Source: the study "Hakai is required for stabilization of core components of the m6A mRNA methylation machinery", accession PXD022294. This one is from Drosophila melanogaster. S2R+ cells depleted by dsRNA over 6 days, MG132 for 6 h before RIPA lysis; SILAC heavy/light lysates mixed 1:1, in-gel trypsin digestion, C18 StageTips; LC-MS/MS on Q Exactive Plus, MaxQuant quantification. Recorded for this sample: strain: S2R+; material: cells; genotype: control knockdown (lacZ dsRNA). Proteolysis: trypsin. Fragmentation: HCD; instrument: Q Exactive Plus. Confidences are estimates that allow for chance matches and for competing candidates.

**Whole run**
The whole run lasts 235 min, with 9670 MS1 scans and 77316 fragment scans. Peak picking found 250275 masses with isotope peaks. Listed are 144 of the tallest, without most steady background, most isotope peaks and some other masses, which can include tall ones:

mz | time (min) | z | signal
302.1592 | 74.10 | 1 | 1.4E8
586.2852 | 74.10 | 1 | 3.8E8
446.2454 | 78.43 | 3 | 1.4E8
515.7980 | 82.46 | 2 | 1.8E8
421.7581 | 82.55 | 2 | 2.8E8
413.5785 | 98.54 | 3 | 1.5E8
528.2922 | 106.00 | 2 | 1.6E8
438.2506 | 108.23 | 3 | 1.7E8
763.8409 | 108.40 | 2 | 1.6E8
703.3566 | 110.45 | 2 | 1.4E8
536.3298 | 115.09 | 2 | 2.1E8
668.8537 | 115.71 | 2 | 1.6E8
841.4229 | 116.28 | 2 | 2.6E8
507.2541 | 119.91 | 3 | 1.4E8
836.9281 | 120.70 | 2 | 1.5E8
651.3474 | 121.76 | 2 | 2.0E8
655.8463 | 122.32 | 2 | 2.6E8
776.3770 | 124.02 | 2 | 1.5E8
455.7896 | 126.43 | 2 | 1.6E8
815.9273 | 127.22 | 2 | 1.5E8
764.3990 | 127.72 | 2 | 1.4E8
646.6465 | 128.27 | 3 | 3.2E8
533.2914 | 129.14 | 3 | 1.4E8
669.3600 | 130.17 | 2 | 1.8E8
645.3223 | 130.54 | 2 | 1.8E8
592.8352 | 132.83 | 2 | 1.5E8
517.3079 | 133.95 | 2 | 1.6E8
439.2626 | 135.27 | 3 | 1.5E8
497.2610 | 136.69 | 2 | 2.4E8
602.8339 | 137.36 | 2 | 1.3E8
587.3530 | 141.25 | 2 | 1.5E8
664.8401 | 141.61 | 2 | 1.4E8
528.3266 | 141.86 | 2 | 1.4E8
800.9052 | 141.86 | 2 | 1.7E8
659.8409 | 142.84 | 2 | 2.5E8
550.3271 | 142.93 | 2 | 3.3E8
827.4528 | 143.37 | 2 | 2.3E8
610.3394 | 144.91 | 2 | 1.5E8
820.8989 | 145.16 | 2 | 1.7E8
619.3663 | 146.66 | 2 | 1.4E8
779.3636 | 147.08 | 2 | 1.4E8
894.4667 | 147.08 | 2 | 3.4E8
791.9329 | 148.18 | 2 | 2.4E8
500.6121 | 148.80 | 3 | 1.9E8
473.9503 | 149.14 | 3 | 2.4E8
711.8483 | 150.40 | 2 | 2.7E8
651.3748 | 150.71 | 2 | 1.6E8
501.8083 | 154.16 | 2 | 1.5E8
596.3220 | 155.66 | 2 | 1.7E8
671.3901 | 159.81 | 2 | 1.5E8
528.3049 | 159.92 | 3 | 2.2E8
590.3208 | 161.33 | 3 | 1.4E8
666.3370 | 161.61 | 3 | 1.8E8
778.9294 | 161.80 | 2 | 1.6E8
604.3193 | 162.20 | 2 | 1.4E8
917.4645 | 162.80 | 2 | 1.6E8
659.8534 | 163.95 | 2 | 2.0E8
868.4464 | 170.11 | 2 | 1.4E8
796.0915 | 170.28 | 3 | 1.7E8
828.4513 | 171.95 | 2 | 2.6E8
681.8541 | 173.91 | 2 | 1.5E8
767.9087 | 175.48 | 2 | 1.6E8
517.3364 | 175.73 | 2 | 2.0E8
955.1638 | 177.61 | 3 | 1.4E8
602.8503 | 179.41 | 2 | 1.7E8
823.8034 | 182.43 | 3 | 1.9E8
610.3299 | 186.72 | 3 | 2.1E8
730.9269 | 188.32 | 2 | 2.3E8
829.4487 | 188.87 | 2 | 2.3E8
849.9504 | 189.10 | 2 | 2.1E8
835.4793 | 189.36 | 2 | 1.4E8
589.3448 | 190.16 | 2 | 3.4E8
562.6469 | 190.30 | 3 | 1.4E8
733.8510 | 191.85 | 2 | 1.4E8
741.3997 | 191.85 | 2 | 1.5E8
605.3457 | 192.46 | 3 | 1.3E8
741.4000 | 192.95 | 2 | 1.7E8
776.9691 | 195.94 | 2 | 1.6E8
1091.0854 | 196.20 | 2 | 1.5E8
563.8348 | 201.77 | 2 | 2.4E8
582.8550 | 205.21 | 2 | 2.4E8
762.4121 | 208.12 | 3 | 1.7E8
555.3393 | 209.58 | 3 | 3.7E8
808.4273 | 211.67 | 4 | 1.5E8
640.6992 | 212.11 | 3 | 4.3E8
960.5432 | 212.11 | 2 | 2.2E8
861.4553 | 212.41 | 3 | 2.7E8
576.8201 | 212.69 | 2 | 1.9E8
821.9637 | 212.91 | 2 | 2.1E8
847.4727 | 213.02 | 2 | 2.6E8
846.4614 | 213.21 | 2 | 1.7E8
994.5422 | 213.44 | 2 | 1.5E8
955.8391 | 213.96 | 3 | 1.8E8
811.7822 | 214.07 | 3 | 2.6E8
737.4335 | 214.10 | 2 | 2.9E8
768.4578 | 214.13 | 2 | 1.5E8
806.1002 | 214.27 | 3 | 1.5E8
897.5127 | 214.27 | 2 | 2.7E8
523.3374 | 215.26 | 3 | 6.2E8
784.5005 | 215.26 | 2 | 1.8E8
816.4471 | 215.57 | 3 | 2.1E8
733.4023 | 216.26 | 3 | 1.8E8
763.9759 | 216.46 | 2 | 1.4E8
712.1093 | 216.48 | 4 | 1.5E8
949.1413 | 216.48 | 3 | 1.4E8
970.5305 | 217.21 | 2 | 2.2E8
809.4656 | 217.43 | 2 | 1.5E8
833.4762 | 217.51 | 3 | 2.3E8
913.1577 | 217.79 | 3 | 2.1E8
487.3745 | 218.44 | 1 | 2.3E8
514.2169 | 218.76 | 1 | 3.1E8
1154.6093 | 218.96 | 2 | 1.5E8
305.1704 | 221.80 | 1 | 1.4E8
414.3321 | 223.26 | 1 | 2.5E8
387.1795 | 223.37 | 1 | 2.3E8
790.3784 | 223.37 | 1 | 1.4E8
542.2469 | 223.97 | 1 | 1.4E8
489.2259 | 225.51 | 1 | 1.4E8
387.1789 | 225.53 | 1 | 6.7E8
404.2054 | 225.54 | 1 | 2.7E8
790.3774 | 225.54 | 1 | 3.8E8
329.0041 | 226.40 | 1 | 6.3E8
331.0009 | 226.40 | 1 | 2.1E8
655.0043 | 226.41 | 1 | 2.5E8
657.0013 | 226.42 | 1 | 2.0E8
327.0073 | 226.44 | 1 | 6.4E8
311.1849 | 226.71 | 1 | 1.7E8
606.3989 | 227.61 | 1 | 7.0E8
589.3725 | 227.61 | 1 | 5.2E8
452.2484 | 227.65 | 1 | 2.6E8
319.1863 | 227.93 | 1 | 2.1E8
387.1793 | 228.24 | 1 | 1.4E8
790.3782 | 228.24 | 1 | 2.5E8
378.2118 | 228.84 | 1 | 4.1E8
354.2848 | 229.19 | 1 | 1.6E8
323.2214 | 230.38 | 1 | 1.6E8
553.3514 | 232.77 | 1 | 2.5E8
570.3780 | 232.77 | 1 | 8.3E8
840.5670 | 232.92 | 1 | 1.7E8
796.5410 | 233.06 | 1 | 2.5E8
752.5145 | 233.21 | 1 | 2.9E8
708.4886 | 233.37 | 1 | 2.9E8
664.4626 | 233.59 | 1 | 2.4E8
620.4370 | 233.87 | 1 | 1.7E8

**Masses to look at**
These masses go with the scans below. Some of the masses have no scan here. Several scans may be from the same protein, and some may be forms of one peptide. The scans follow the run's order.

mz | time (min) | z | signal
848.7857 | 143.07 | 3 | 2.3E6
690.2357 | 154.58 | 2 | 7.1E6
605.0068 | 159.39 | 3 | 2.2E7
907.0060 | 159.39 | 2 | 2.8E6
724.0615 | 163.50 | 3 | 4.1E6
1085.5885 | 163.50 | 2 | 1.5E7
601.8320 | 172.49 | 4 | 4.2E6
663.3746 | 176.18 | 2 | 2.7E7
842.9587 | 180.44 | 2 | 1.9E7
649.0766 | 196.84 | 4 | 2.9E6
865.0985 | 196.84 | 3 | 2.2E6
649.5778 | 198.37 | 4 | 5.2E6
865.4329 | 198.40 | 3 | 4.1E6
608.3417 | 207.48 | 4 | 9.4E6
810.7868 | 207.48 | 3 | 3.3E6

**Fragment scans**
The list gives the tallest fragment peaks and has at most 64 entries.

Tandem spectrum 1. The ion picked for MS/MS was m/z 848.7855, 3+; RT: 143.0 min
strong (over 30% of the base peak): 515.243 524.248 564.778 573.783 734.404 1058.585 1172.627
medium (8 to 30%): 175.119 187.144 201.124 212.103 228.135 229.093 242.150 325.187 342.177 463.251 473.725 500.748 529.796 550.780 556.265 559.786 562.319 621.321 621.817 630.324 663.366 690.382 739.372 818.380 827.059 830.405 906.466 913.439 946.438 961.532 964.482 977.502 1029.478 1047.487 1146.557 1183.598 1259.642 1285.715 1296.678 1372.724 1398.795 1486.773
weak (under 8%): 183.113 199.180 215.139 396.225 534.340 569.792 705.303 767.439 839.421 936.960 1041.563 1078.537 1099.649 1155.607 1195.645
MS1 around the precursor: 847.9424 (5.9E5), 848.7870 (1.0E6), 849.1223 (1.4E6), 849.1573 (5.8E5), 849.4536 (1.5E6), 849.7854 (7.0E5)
Top candidate: AM(+15.99)RESNIQTVLINPNIATVQTSK (0.99)
Marked peaks: 463.251 (y4), 562.319 (y5), 663.366 (y6), 734.404 (y7), 961.532 (y9), 1058.585 (y10), 529.796 (y10++), 1172.627 (y11), 1285.715 (y12), 1398.795 (y13), 705.303 (b6), 818.380 (b7), 946.438 (b8), 473.725 (b8++), 1047.487 (b9), 524.248 (b9++), 1146.557 (b10), 573.783 (b10++), 1259.642 (b11), 630.324 (b11++), 1372.724 (b12), 1486.773 (b13), 1041.563 (b19++), 1155.607 (y11-NH3), 1029.478 (b9-H2O), 515.243 (b9-H2O++), 564.778 (b10-H2O++), 1195.645 (b11-CH4SO), 621.321 (b11-H2O++), 621.817 (b11-NH3++), 183.113 (internal TV-H2O), 201.124 (internal TV), 212.103 (internal NP), 228.135 (internal NI), 242.150 (internal IQ), 325.187 (internal INP), 396.225 (internal PNIA)

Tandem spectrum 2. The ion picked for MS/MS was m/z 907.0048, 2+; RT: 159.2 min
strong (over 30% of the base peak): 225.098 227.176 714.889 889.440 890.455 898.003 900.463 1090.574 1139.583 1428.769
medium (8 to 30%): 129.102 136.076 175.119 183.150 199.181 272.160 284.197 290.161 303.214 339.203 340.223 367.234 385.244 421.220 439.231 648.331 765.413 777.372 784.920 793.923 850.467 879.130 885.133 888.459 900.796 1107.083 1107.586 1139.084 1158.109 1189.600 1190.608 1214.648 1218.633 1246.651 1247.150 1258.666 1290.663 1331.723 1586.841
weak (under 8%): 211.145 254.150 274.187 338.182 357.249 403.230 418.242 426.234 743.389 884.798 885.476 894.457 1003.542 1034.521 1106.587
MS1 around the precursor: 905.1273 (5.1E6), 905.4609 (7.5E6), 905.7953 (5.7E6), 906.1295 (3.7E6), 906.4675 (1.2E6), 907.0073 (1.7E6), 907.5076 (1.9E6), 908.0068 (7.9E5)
Top candidate: ILGTPIQSIIETEDRK (0.99)
Marked peaks: 303.214 (y2), 418.242 (y3), 648.331 (y5), 777.372 (y6), 890.455 (y7), 1003.542 (y8), 1090.574 (y9), 1218.633 (y10), 1331.723 (y11), 1428.769 (y12), 714.889 (y12++), 765.413 (y13++), 1586.841 (y14), 793.923 (y14++), 850.467 (y15++), 227.176 (b2), 284.197 (b3), 385.244 (b4), 129.102 (y1-H2O), 784.920 (y14-H2O++), 367.234 (b4-H2O), 199.181 (a2), 357.249 (a4), 898.003 (prec-H2O++), 183.150 (internal PI-CO), 211.145 (internal PI), 254.150 (internal LGT-H2O), 272.160 (internal LGT), 339.203 (internal PIQ), 426.234 (internal PIQS)

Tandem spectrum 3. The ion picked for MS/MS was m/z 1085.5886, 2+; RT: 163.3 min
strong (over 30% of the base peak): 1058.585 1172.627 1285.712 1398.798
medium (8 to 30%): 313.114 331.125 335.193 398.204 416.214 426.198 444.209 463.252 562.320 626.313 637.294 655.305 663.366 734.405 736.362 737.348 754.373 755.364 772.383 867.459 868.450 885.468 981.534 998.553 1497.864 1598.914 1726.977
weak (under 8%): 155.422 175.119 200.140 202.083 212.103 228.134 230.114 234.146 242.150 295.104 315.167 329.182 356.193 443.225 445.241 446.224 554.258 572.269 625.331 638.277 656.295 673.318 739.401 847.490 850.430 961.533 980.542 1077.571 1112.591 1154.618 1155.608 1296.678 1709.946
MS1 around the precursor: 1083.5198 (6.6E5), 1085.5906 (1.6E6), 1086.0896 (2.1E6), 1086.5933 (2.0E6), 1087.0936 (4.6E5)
Compared with scan 1, the neutral mass is about 374.17 Da lighter. Shared peaks include scan 1's y5, y6, y7, y9, y10, y11, y12 and y13. Shifted by that mass: that scan's b6 to 331.125 (b3 here), b7 to 444.209 (b4 here), b8 to 572.269 (b5 here), b9 to 673.318 (b6 here), b10 to 772.383 (b7 here).
Top candidate: ESNIQTVLINPNIATVQTSK (0.99)
Marked peaks: 234.146 (y2), 335.193 (y3), 463.252 (y4), 562.320 (y5), 663.366 (y6), 734.405 (y7), 847.490 (y8), 961.533 (y9), 1058.585 (y10), 1172.627 (y11), 1285.712 (y12), 1398.798 (y13), 1497.864 (y14), 1598.914 (y15), 1726.977 (y16), 331.125 (b3), 444.209 (b4), 572.269 (b5), 673.318 (b6), 772.383 (b7), 885.468 (b8), 998.553 (b9), 1112.591 (b10), 445.241 (y4-H2O), 446.224 (y4-NH3), 1154.618 (y11-H2O), 1155.608 (y11-NH3), 1709.946 (y16-NH3), 313.114 (b3-H2O), 426.198 (b4-H2O), 554.258 (b5-H2O), 655.305 (b6-H2O), 656.295 (b6-NH3), 754.373 (b7-H2O), 755.364 (b7-NH3), 867.459 (b8-H2O), 868.450 (b8-NH3), 980.542 (b9-H2O), 981.534 (b9-NH3), 416.214 (a4), 200.140 (internal NI-CO), 202.083 (internal SN), 212.103 (internal NP), 228.134 (internal NI), 230.114 (internal QT), 242.150 (internal IQ), 315.167 (internal SNI), 329.182 (internal QTV), 356.193 (internal NIQ), 443.225 (internal SNIQ)

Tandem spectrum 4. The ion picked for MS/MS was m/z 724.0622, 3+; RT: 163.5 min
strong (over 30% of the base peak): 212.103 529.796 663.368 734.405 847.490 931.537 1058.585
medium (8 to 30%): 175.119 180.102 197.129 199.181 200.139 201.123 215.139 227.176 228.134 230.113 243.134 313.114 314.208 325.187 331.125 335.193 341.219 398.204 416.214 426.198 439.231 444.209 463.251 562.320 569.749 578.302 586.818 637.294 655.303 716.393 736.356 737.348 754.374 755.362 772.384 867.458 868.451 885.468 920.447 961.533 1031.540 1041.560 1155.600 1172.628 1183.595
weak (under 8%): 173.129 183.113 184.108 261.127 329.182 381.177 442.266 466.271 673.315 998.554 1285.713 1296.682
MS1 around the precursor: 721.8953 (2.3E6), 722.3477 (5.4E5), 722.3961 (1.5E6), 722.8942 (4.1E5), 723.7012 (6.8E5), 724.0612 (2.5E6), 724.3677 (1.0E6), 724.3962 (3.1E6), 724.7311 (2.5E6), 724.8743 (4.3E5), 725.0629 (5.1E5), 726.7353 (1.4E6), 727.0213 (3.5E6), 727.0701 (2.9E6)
The same neutral mass as scan 3, at another charge and at about the same time. The peaks in common include that scan's y5, y6, y7, y8, y9, y10, y11 and y12.
Top candidate: ESNIQTVLINPNIATVQTSK (0.99)
Marked peaks: 335.193 (y3), 463.251 (y4), 562.320 (y5), 663.368 (y6), 734.405 (y7), 847.490 (y8), 961.533 (y9), 1058.585 (y10), 529.796 (y10++), 1172.628 (y11), 586.818 (y11++), 1285.713 (y12), 331.125 (b3), 444.209 (b4), 673.315 (b6), 772.384 (b7), 885.468 (b8), 998.554 (b9), 716.393 (y7-H2O), 1041.560 (y10-NH3), 1155.600 (y11-NH3), 578.302 (y11-NH3++), 313.114 (b3-H2O), 426.198 (b4-H2O), 655.303 (b6-H2O), 754.374 (b7-H2O), 755.362 (b7-NH3), 867.458 (b8-H2O), 416.214 (a4), 173.129 (internal TV-CO), 183.113 (internal TV-H2O), 184.108 (internal NP-CO), 199.181 (internal LI-CO), 200.139 (internal NI-CO), 201.123 (internal TV), 212.103 (internal NP), 227.176 (internal LI), 228.134 (internal NI), 230.113 (internal QT), 314.208 (internal TVL), 325.187 (internal INP), 329.182 (internal QTV), 341.219 (internal LIN), 439.231 (internal INPN), 442.266 (internal IQTV)

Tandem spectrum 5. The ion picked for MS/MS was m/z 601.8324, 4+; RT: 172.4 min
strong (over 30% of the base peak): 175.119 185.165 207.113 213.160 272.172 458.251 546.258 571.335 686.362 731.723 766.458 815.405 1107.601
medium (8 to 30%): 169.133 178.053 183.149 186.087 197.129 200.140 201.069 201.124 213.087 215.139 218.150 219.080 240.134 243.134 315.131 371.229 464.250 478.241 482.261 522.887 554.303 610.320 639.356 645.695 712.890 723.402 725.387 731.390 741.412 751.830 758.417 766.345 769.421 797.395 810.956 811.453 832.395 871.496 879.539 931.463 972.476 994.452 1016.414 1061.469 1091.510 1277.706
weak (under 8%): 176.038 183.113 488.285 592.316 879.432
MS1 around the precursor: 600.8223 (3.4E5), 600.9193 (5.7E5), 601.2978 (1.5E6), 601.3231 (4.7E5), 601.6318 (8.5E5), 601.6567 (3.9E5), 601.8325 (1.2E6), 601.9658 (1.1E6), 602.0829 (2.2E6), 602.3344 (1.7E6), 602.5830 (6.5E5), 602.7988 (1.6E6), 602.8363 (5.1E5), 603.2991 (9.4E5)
Top candidate: VIEEGQKPVFGIC(+125.05)LGHQLLAK (0.90)
Marked peaks: 218.150 (y2), 766.458 (y7), 879.539 (y8), 1107.601 (y9), 554.303 (y9++), 1277.706 (y11), 639.356 (y11++), 712.890 (y12++), 810.956 (y14++), 731.390 (y19+++), 213.160 (b2), 200.140 (y2-H2O), 201.124 (y2-NH3), 482.261 (b9-NH3++), 185.165 (a2), 315.131 (internal EGQ), 731.723 (y19+++ isotope), 811.453 (y14++ isotope)
Probable second peptide in the scan: IPDIYDC(+125.05)IK (2+), giving 766.345 (y5), 879.432 (y6), 994.452 (y7), 1091.510 (y8)

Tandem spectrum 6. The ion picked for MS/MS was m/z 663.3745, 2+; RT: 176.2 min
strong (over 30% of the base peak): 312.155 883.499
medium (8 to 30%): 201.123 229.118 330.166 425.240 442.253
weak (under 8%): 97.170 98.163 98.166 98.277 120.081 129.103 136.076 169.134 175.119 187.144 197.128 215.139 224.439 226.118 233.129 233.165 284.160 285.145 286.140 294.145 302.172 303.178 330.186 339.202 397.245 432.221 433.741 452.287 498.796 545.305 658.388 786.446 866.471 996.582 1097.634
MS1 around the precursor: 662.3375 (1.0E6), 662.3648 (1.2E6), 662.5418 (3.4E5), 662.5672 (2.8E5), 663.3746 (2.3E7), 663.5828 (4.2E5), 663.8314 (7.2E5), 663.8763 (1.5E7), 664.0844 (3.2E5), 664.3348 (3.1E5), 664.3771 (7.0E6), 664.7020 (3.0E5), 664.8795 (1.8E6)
Top candidate: DLTIPQLIEQR (0.99)
Marked peaks: 175.119 (y1), 303.178 (y2), 432.221 (y3), 545.305 (y4), 658.388 (y5), 786.446 (y6), 883.499 (y7), 442.253 (y7++), 996.582 (y8), 498.796 (y8++), 1097.634 (y9), 229.118 (b2), 330.166 (b3), 866.471 (y7-NH3), 433.741 (y7-NH3++), 312.155 (b3-H2O), 425.240 (b4-H2O), 201.123 (a2), 302.172 (a3), 187.144 (internal LT-CO), 197.128 (internal LT-H2O), 215.139 (internal LT), 226.118 (internal PQ), 339.202 (internal IPQ), 452.287 (internal IPQL)

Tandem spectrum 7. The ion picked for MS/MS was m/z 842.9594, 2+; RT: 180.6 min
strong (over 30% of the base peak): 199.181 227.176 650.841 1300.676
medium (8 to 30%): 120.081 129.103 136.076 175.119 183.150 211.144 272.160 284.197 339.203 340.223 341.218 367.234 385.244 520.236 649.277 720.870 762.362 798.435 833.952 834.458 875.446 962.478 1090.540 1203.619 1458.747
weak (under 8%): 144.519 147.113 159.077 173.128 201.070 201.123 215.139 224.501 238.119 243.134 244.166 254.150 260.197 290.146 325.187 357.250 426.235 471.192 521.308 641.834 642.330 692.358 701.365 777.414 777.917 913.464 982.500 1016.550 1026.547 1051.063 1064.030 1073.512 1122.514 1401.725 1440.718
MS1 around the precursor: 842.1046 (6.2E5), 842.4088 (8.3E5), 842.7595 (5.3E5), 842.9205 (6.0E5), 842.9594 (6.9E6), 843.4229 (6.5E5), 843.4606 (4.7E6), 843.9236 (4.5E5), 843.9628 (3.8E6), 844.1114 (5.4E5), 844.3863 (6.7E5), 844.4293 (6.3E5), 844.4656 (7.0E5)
Against scan 2, the neutral mass is about 128.09 Da lighter. Shared peaks include that scan's b2, b3 and b4. Moved by the same mass: scan 2's y2 to 175.119 (y1 here), y3 to 290.146 (y2 here), y5 to 520.236 (y4 here), y6 to 649.277 (y5 here), y7 to 762.362 (y6 here).
Top candidate: ILGTPIQSIIETEDR (0.99)
Marked peaks: 175.119 (y1), 290.146 (y2), 520.236 (y4), 649.277 (y5), 762.362 (y6), 875.446 (y7), 962.478 (y8), 1090.540 (y9), 1203.619 (y10), 1300.676 (y11), 650.841 (y11++), 1401.725 (y12), 701.365 (y12++), 1458.747 (y13), 227.176 (b2), 284.197 (b3), 385.244 (b4), 1073.512 (y9-NH3), 641.834 (y11-H2O++), 642.330 (y11-NH3++), 692.358 (y12-H2O++), 720.870 (y13-H2O++), 777.414 (y14-H2O++), 367.234 (b4-H2O), 199.181 (a2), 357.250 (a4), 833.952 (prec-H2O++), 159.077 (internal GT), 173.128 (internal SI-CO), 183.150 (internal PI-CO), 201.123 (internal SI), 211.144 (internal PI), 215.139 (internal IE-CO), 243.134 (internal IE), 254.150 (internal LGT-H2O), 272.160 (internal LGT), 339.203 (internal PIQ), 426.235 (internal PIQS), 777.917 (y14-H2O++ isotope), 834.458 (prec-H2O++ isotope)

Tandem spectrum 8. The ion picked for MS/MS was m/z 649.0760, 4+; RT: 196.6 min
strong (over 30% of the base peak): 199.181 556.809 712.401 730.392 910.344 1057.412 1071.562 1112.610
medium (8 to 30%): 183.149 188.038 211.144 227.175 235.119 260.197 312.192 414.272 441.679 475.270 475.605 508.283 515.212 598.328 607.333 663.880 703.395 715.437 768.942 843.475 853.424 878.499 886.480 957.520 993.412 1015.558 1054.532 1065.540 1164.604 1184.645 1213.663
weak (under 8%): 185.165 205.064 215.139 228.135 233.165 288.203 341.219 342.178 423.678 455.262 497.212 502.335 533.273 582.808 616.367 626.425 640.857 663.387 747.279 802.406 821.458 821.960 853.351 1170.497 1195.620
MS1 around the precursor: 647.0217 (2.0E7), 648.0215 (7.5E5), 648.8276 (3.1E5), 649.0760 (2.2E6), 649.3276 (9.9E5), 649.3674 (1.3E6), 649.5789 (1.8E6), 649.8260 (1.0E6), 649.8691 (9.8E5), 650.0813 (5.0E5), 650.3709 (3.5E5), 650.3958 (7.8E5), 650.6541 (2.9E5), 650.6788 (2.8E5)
Top candidate: GM(+15.99)ADKC(+125.05)YFLPLTPHYVEQVIK (0.99)
Marked peaks: 260.197 (y2), 616.367 (y5), 715.437 (y6), 878.499 (y7), 1015.558 (y8), 508.283 (y8++), 1112.610 (y9), 556.809 (y9++), 1213.663 (y10), 607.333 (y10++), 663.880 (y11++), 712.401 (y12++), 475.270 (y12+++), 768.942 (y13++), 205.064 (b2), 747.279 (b6), 910.344 (b7), 1057.412 (b8), 1170.497 (b9), 598.328 (y10-H2O++), 703.395 (y12-H2O++), 993.412 (b8-CH4SO), 183.149 (internal LP-CO), 211.144 (internal LP), 215.139 (internal LT), 228.135 (internal QV), 235.119 (internal PH), 312.192 (internal PLT), 475.605 (y12+++ isotope)
Probable second peptide in the scan: ILNNLC(+125.05)TLLR (2+), giving 227.175 (b2), 288.203 (y2), 341.219 (b3), 455.262 (b4), 502.335 (y4), 730.392 (y5), 843.475 (y6), 957.520 (y7), 1071.562 (y8), 1184.645 (y9)

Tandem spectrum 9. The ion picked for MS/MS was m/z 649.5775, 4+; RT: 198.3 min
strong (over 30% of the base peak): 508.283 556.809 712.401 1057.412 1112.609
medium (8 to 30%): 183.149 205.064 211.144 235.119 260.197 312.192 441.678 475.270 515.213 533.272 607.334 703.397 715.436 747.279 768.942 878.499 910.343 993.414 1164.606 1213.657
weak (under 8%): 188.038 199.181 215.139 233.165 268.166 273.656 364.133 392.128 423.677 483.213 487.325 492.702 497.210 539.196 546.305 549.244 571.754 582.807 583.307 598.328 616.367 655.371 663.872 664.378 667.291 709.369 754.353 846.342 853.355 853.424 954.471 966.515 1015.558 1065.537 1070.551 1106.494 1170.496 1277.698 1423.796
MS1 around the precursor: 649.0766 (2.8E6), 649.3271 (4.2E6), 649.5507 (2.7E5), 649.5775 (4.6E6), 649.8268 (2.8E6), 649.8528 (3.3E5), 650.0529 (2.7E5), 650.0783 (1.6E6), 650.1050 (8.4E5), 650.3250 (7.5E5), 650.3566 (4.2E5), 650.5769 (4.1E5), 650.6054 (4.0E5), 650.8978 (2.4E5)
Top candidate: GM(+15.99)ADKC(+125.05)YFLPLTPHYVEQVIK selected as M+2 (0.99)
Marked peaks: 260.197 (y2), 487.325 (y4), 616.367 (y5), 715.436 (y6), 878.499 (y7), 1015.558 (y8), 508.283 (y8++), 1112.609 (y9), 556.809 (y9++), 1213.657 (y10), 607.334 (y10++), 663.872 (y11++), 1423.796 (y12), 712.401 (y12++), 475.270 (y12+++), 768.942 (y13++), 205.064 (b2), 747.279 (b6), 910.343 (b7), 1057.412 (b8), 1170.496 (b9), 598.328 (y10-H2O++), 703.397 (y12-H2O++), 846.342 (b7-CH4SO), 993.414 (b8-CH4SO), 1106.494 (b9-CH4SO), 183.149 (internal LP-CO), 211.144 (internal LP), 215.139 (internal LT), 235.119 (internal PH), 312.192 (internal PLT), 364.133 (internal C(+125.05)Y-CO), 392.128 (internal C(+125.05)Y), 539.196 (internal C(+125.05)YF), 546.305 (internal PLTPH), 667.291 (internal KC(+125.05)YF), 709.369 (internal PLTPHY), 754.353 (internal PHYVEQ), 664.378 (y11++ isotope)

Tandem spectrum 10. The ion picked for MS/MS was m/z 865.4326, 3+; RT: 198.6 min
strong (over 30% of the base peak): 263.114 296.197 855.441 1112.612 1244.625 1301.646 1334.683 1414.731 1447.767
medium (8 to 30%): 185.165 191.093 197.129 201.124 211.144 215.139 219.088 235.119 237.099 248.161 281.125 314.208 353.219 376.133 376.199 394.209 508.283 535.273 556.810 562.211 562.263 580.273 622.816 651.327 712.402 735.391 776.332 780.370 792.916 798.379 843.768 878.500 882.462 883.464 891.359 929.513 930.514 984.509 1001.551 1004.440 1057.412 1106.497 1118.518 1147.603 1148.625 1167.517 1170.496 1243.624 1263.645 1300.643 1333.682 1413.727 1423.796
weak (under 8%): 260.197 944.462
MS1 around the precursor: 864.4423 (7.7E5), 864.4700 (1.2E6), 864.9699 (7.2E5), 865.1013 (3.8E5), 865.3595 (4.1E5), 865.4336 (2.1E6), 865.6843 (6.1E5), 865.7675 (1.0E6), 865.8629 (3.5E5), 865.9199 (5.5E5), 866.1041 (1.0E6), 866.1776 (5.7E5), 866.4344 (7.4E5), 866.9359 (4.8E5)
Top candidate: GM(+15.99)ADKC(+125.05)YFLPLTPHYVEQVIK selected as M+1 (0.80) or anything else (0.20)
Marked peaks: 260.197 (y2), 878.500 (y7), 508.283 (y8++), 1112.612 (y9), 556.810 (y9++), 1423.796 (y12), 712.402 (y12++), 1057.412 (b8), 1170.496 (b9), 1106.497 (b9-CH4SO), 843.768 (prec-CH4SO+++)

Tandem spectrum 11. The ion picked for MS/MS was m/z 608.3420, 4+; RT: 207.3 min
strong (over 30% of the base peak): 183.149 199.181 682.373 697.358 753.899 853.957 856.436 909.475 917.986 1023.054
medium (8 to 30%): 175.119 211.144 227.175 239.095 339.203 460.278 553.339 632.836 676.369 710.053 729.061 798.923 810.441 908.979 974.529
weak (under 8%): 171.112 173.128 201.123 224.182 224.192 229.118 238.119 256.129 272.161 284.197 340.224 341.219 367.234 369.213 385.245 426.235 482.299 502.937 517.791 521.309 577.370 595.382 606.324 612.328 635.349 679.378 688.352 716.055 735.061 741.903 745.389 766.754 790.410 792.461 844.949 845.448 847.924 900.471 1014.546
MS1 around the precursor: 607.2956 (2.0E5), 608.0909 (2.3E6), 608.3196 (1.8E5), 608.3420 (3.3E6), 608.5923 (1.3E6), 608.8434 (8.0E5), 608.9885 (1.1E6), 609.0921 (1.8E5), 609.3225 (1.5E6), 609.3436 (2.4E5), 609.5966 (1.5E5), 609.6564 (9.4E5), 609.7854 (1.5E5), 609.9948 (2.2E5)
Top candidate: ILGTPIQSIIETEDRKLFAER selected as M+1 (0.99)
Marked peaks: 175.119 (y1), 635.349 (y5), 460.278 (y7++), 517.791 (y8++), 632.836 (y10++), 697.358 (y11++), 753.899 (y12++), 502.937 (y12+++), 810.441 (y13++), 853.957 (y14++), 917.986 (y15++), 612.328 (y15+++), 974.529 (y16++), 1023.054 (y17++), 682.373 (y17+++), 716.055 (y18+++), 735.061 (y19+++), 227.175 (b2), 284.197 (b3), 385.245 (b4), 482.299 (b5), 595.382 (b6), 688.352 (y11-H2O++), 745.389 (y12-NH3++), 844.949 (y14-H2O++), 845.448 (y14-NH3++), 908.979 (y15-H2O++), 909.475 (y15-NH3++), 1014.546 (y17-NH3++), 367.234 (b4-H2O), 577.370 (b6-H2O), 792.461 (b8-H2O), 199.181 (a2), 171.112 (internal LG), 173.128 (internal SI-CO), 183.149 (internal PI-CO), 201.123 (internal SI), 211.144 (internal PI), 238.119 (internal GTP-H2O), 256.129 (internal GTP), 272.161 (internal LGT), 339.203 (internal PIQ), 369.213 (internal LGTP), 426.235 (internal PIQS)

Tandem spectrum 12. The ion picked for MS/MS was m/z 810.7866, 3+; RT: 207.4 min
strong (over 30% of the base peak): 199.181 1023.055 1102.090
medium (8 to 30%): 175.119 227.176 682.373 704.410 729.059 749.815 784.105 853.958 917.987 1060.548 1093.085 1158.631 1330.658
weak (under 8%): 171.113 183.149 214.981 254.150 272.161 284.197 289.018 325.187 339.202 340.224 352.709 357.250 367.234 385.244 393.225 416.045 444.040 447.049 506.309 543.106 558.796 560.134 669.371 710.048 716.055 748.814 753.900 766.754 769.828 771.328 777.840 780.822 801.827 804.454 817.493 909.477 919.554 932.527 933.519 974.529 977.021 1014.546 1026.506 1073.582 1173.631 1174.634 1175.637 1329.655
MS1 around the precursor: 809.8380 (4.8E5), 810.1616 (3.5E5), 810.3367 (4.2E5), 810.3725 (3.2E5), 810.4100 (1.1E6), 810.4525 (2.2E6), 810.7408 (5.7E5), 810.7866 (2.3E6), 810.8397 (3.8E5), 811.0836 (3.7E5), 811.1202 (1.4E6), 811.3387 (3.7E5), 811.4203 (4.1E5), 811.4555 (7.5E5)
Top candidate: ILGTPIQSIIETEDRKLFAER selected as M+1 (0.99)
Marked peaks: 175.119 (y1), 919.554 (y7), 753.900 (y12++), 853.958 (y14++), 917.987 (y15++), 974.529 (y16++), 1023.055 (y17++), 1073.582 (y18++), 716.055 (y18+++), 1102.090 (y19++), 1158.631 (y20++), 227.176 (b2), 284.197 (b3), 385.244 (b4), 909.477 (y15-NH3++), 1014.546 (y17-NH3++), 1093.085 (y19-H2O++), 367.234 (b4-H2O), 199.181 (a2), 357.250 (a4), 804.454 (prec-H2O+++), 171.113 (internal LG), 254.150 (internal LGT-H2O), 272.161 (internal LGT), 339.202 (internal PIQ)

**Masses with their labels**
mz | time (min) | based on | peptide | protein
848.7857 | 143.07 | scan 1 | AM(+15.99)RESNIQTVLINPNIATVQTSK | r
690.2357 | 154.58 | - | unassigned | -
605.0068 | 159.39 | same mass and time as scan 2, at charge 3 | ILGTPIQSIIETEDRK | r
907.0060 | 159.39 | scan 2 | ILGTPIQSIIETEDRK | r
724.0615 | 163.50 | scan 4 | ESNIQTVLINPNIATVQTSK | r
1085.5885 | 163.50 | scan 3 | ESNIQTVLINPNIATVQTSK | r
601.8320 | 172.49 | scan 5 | VIEEGQKPVFGIC(+125.05)LGHQLLAK | r
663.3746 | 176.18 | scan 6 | DLTIPQLIEQR | r
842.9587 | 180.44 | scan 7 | ILGTPIQSIIETEDR | r
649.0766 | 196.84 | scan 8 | GM(+15.99)ADKC(+125.05)YFLPLTPHYVEQVIK | r
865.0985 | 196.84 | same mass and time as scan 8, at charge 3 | GM(+15.99)ADKC(+125.05)YFLPLTPHYVEQVIK | r
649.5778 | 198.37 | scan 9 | GM(+15.99)ADKC(+125.05)YFLPLTPHYVEQVIK selected as M+2 | r
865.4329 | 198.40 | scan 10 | GM(+15.99)ADKC(+125.05)YFLPLTPHYVEQVIK selected as M+1 (uncertain) | r, if the peptide is right
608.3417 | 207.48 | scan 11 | ILGTPIQSIIETEDRKLFAER selected as M+1 | r
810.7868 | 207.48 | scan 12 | ILGTPIQSIIETEDRKLFAER selected as M+1 | r

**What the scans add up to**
- Scans 1, 2, 3, 4, 5, 6, 7, 8, 9, 11 and 12: 8 peptides of Multifunctional protein r (r, P05990). These scans cover residues 257-277, 378-388, 432-475 and 511-531 of its 2224 residues. Scan 10 may belong here too.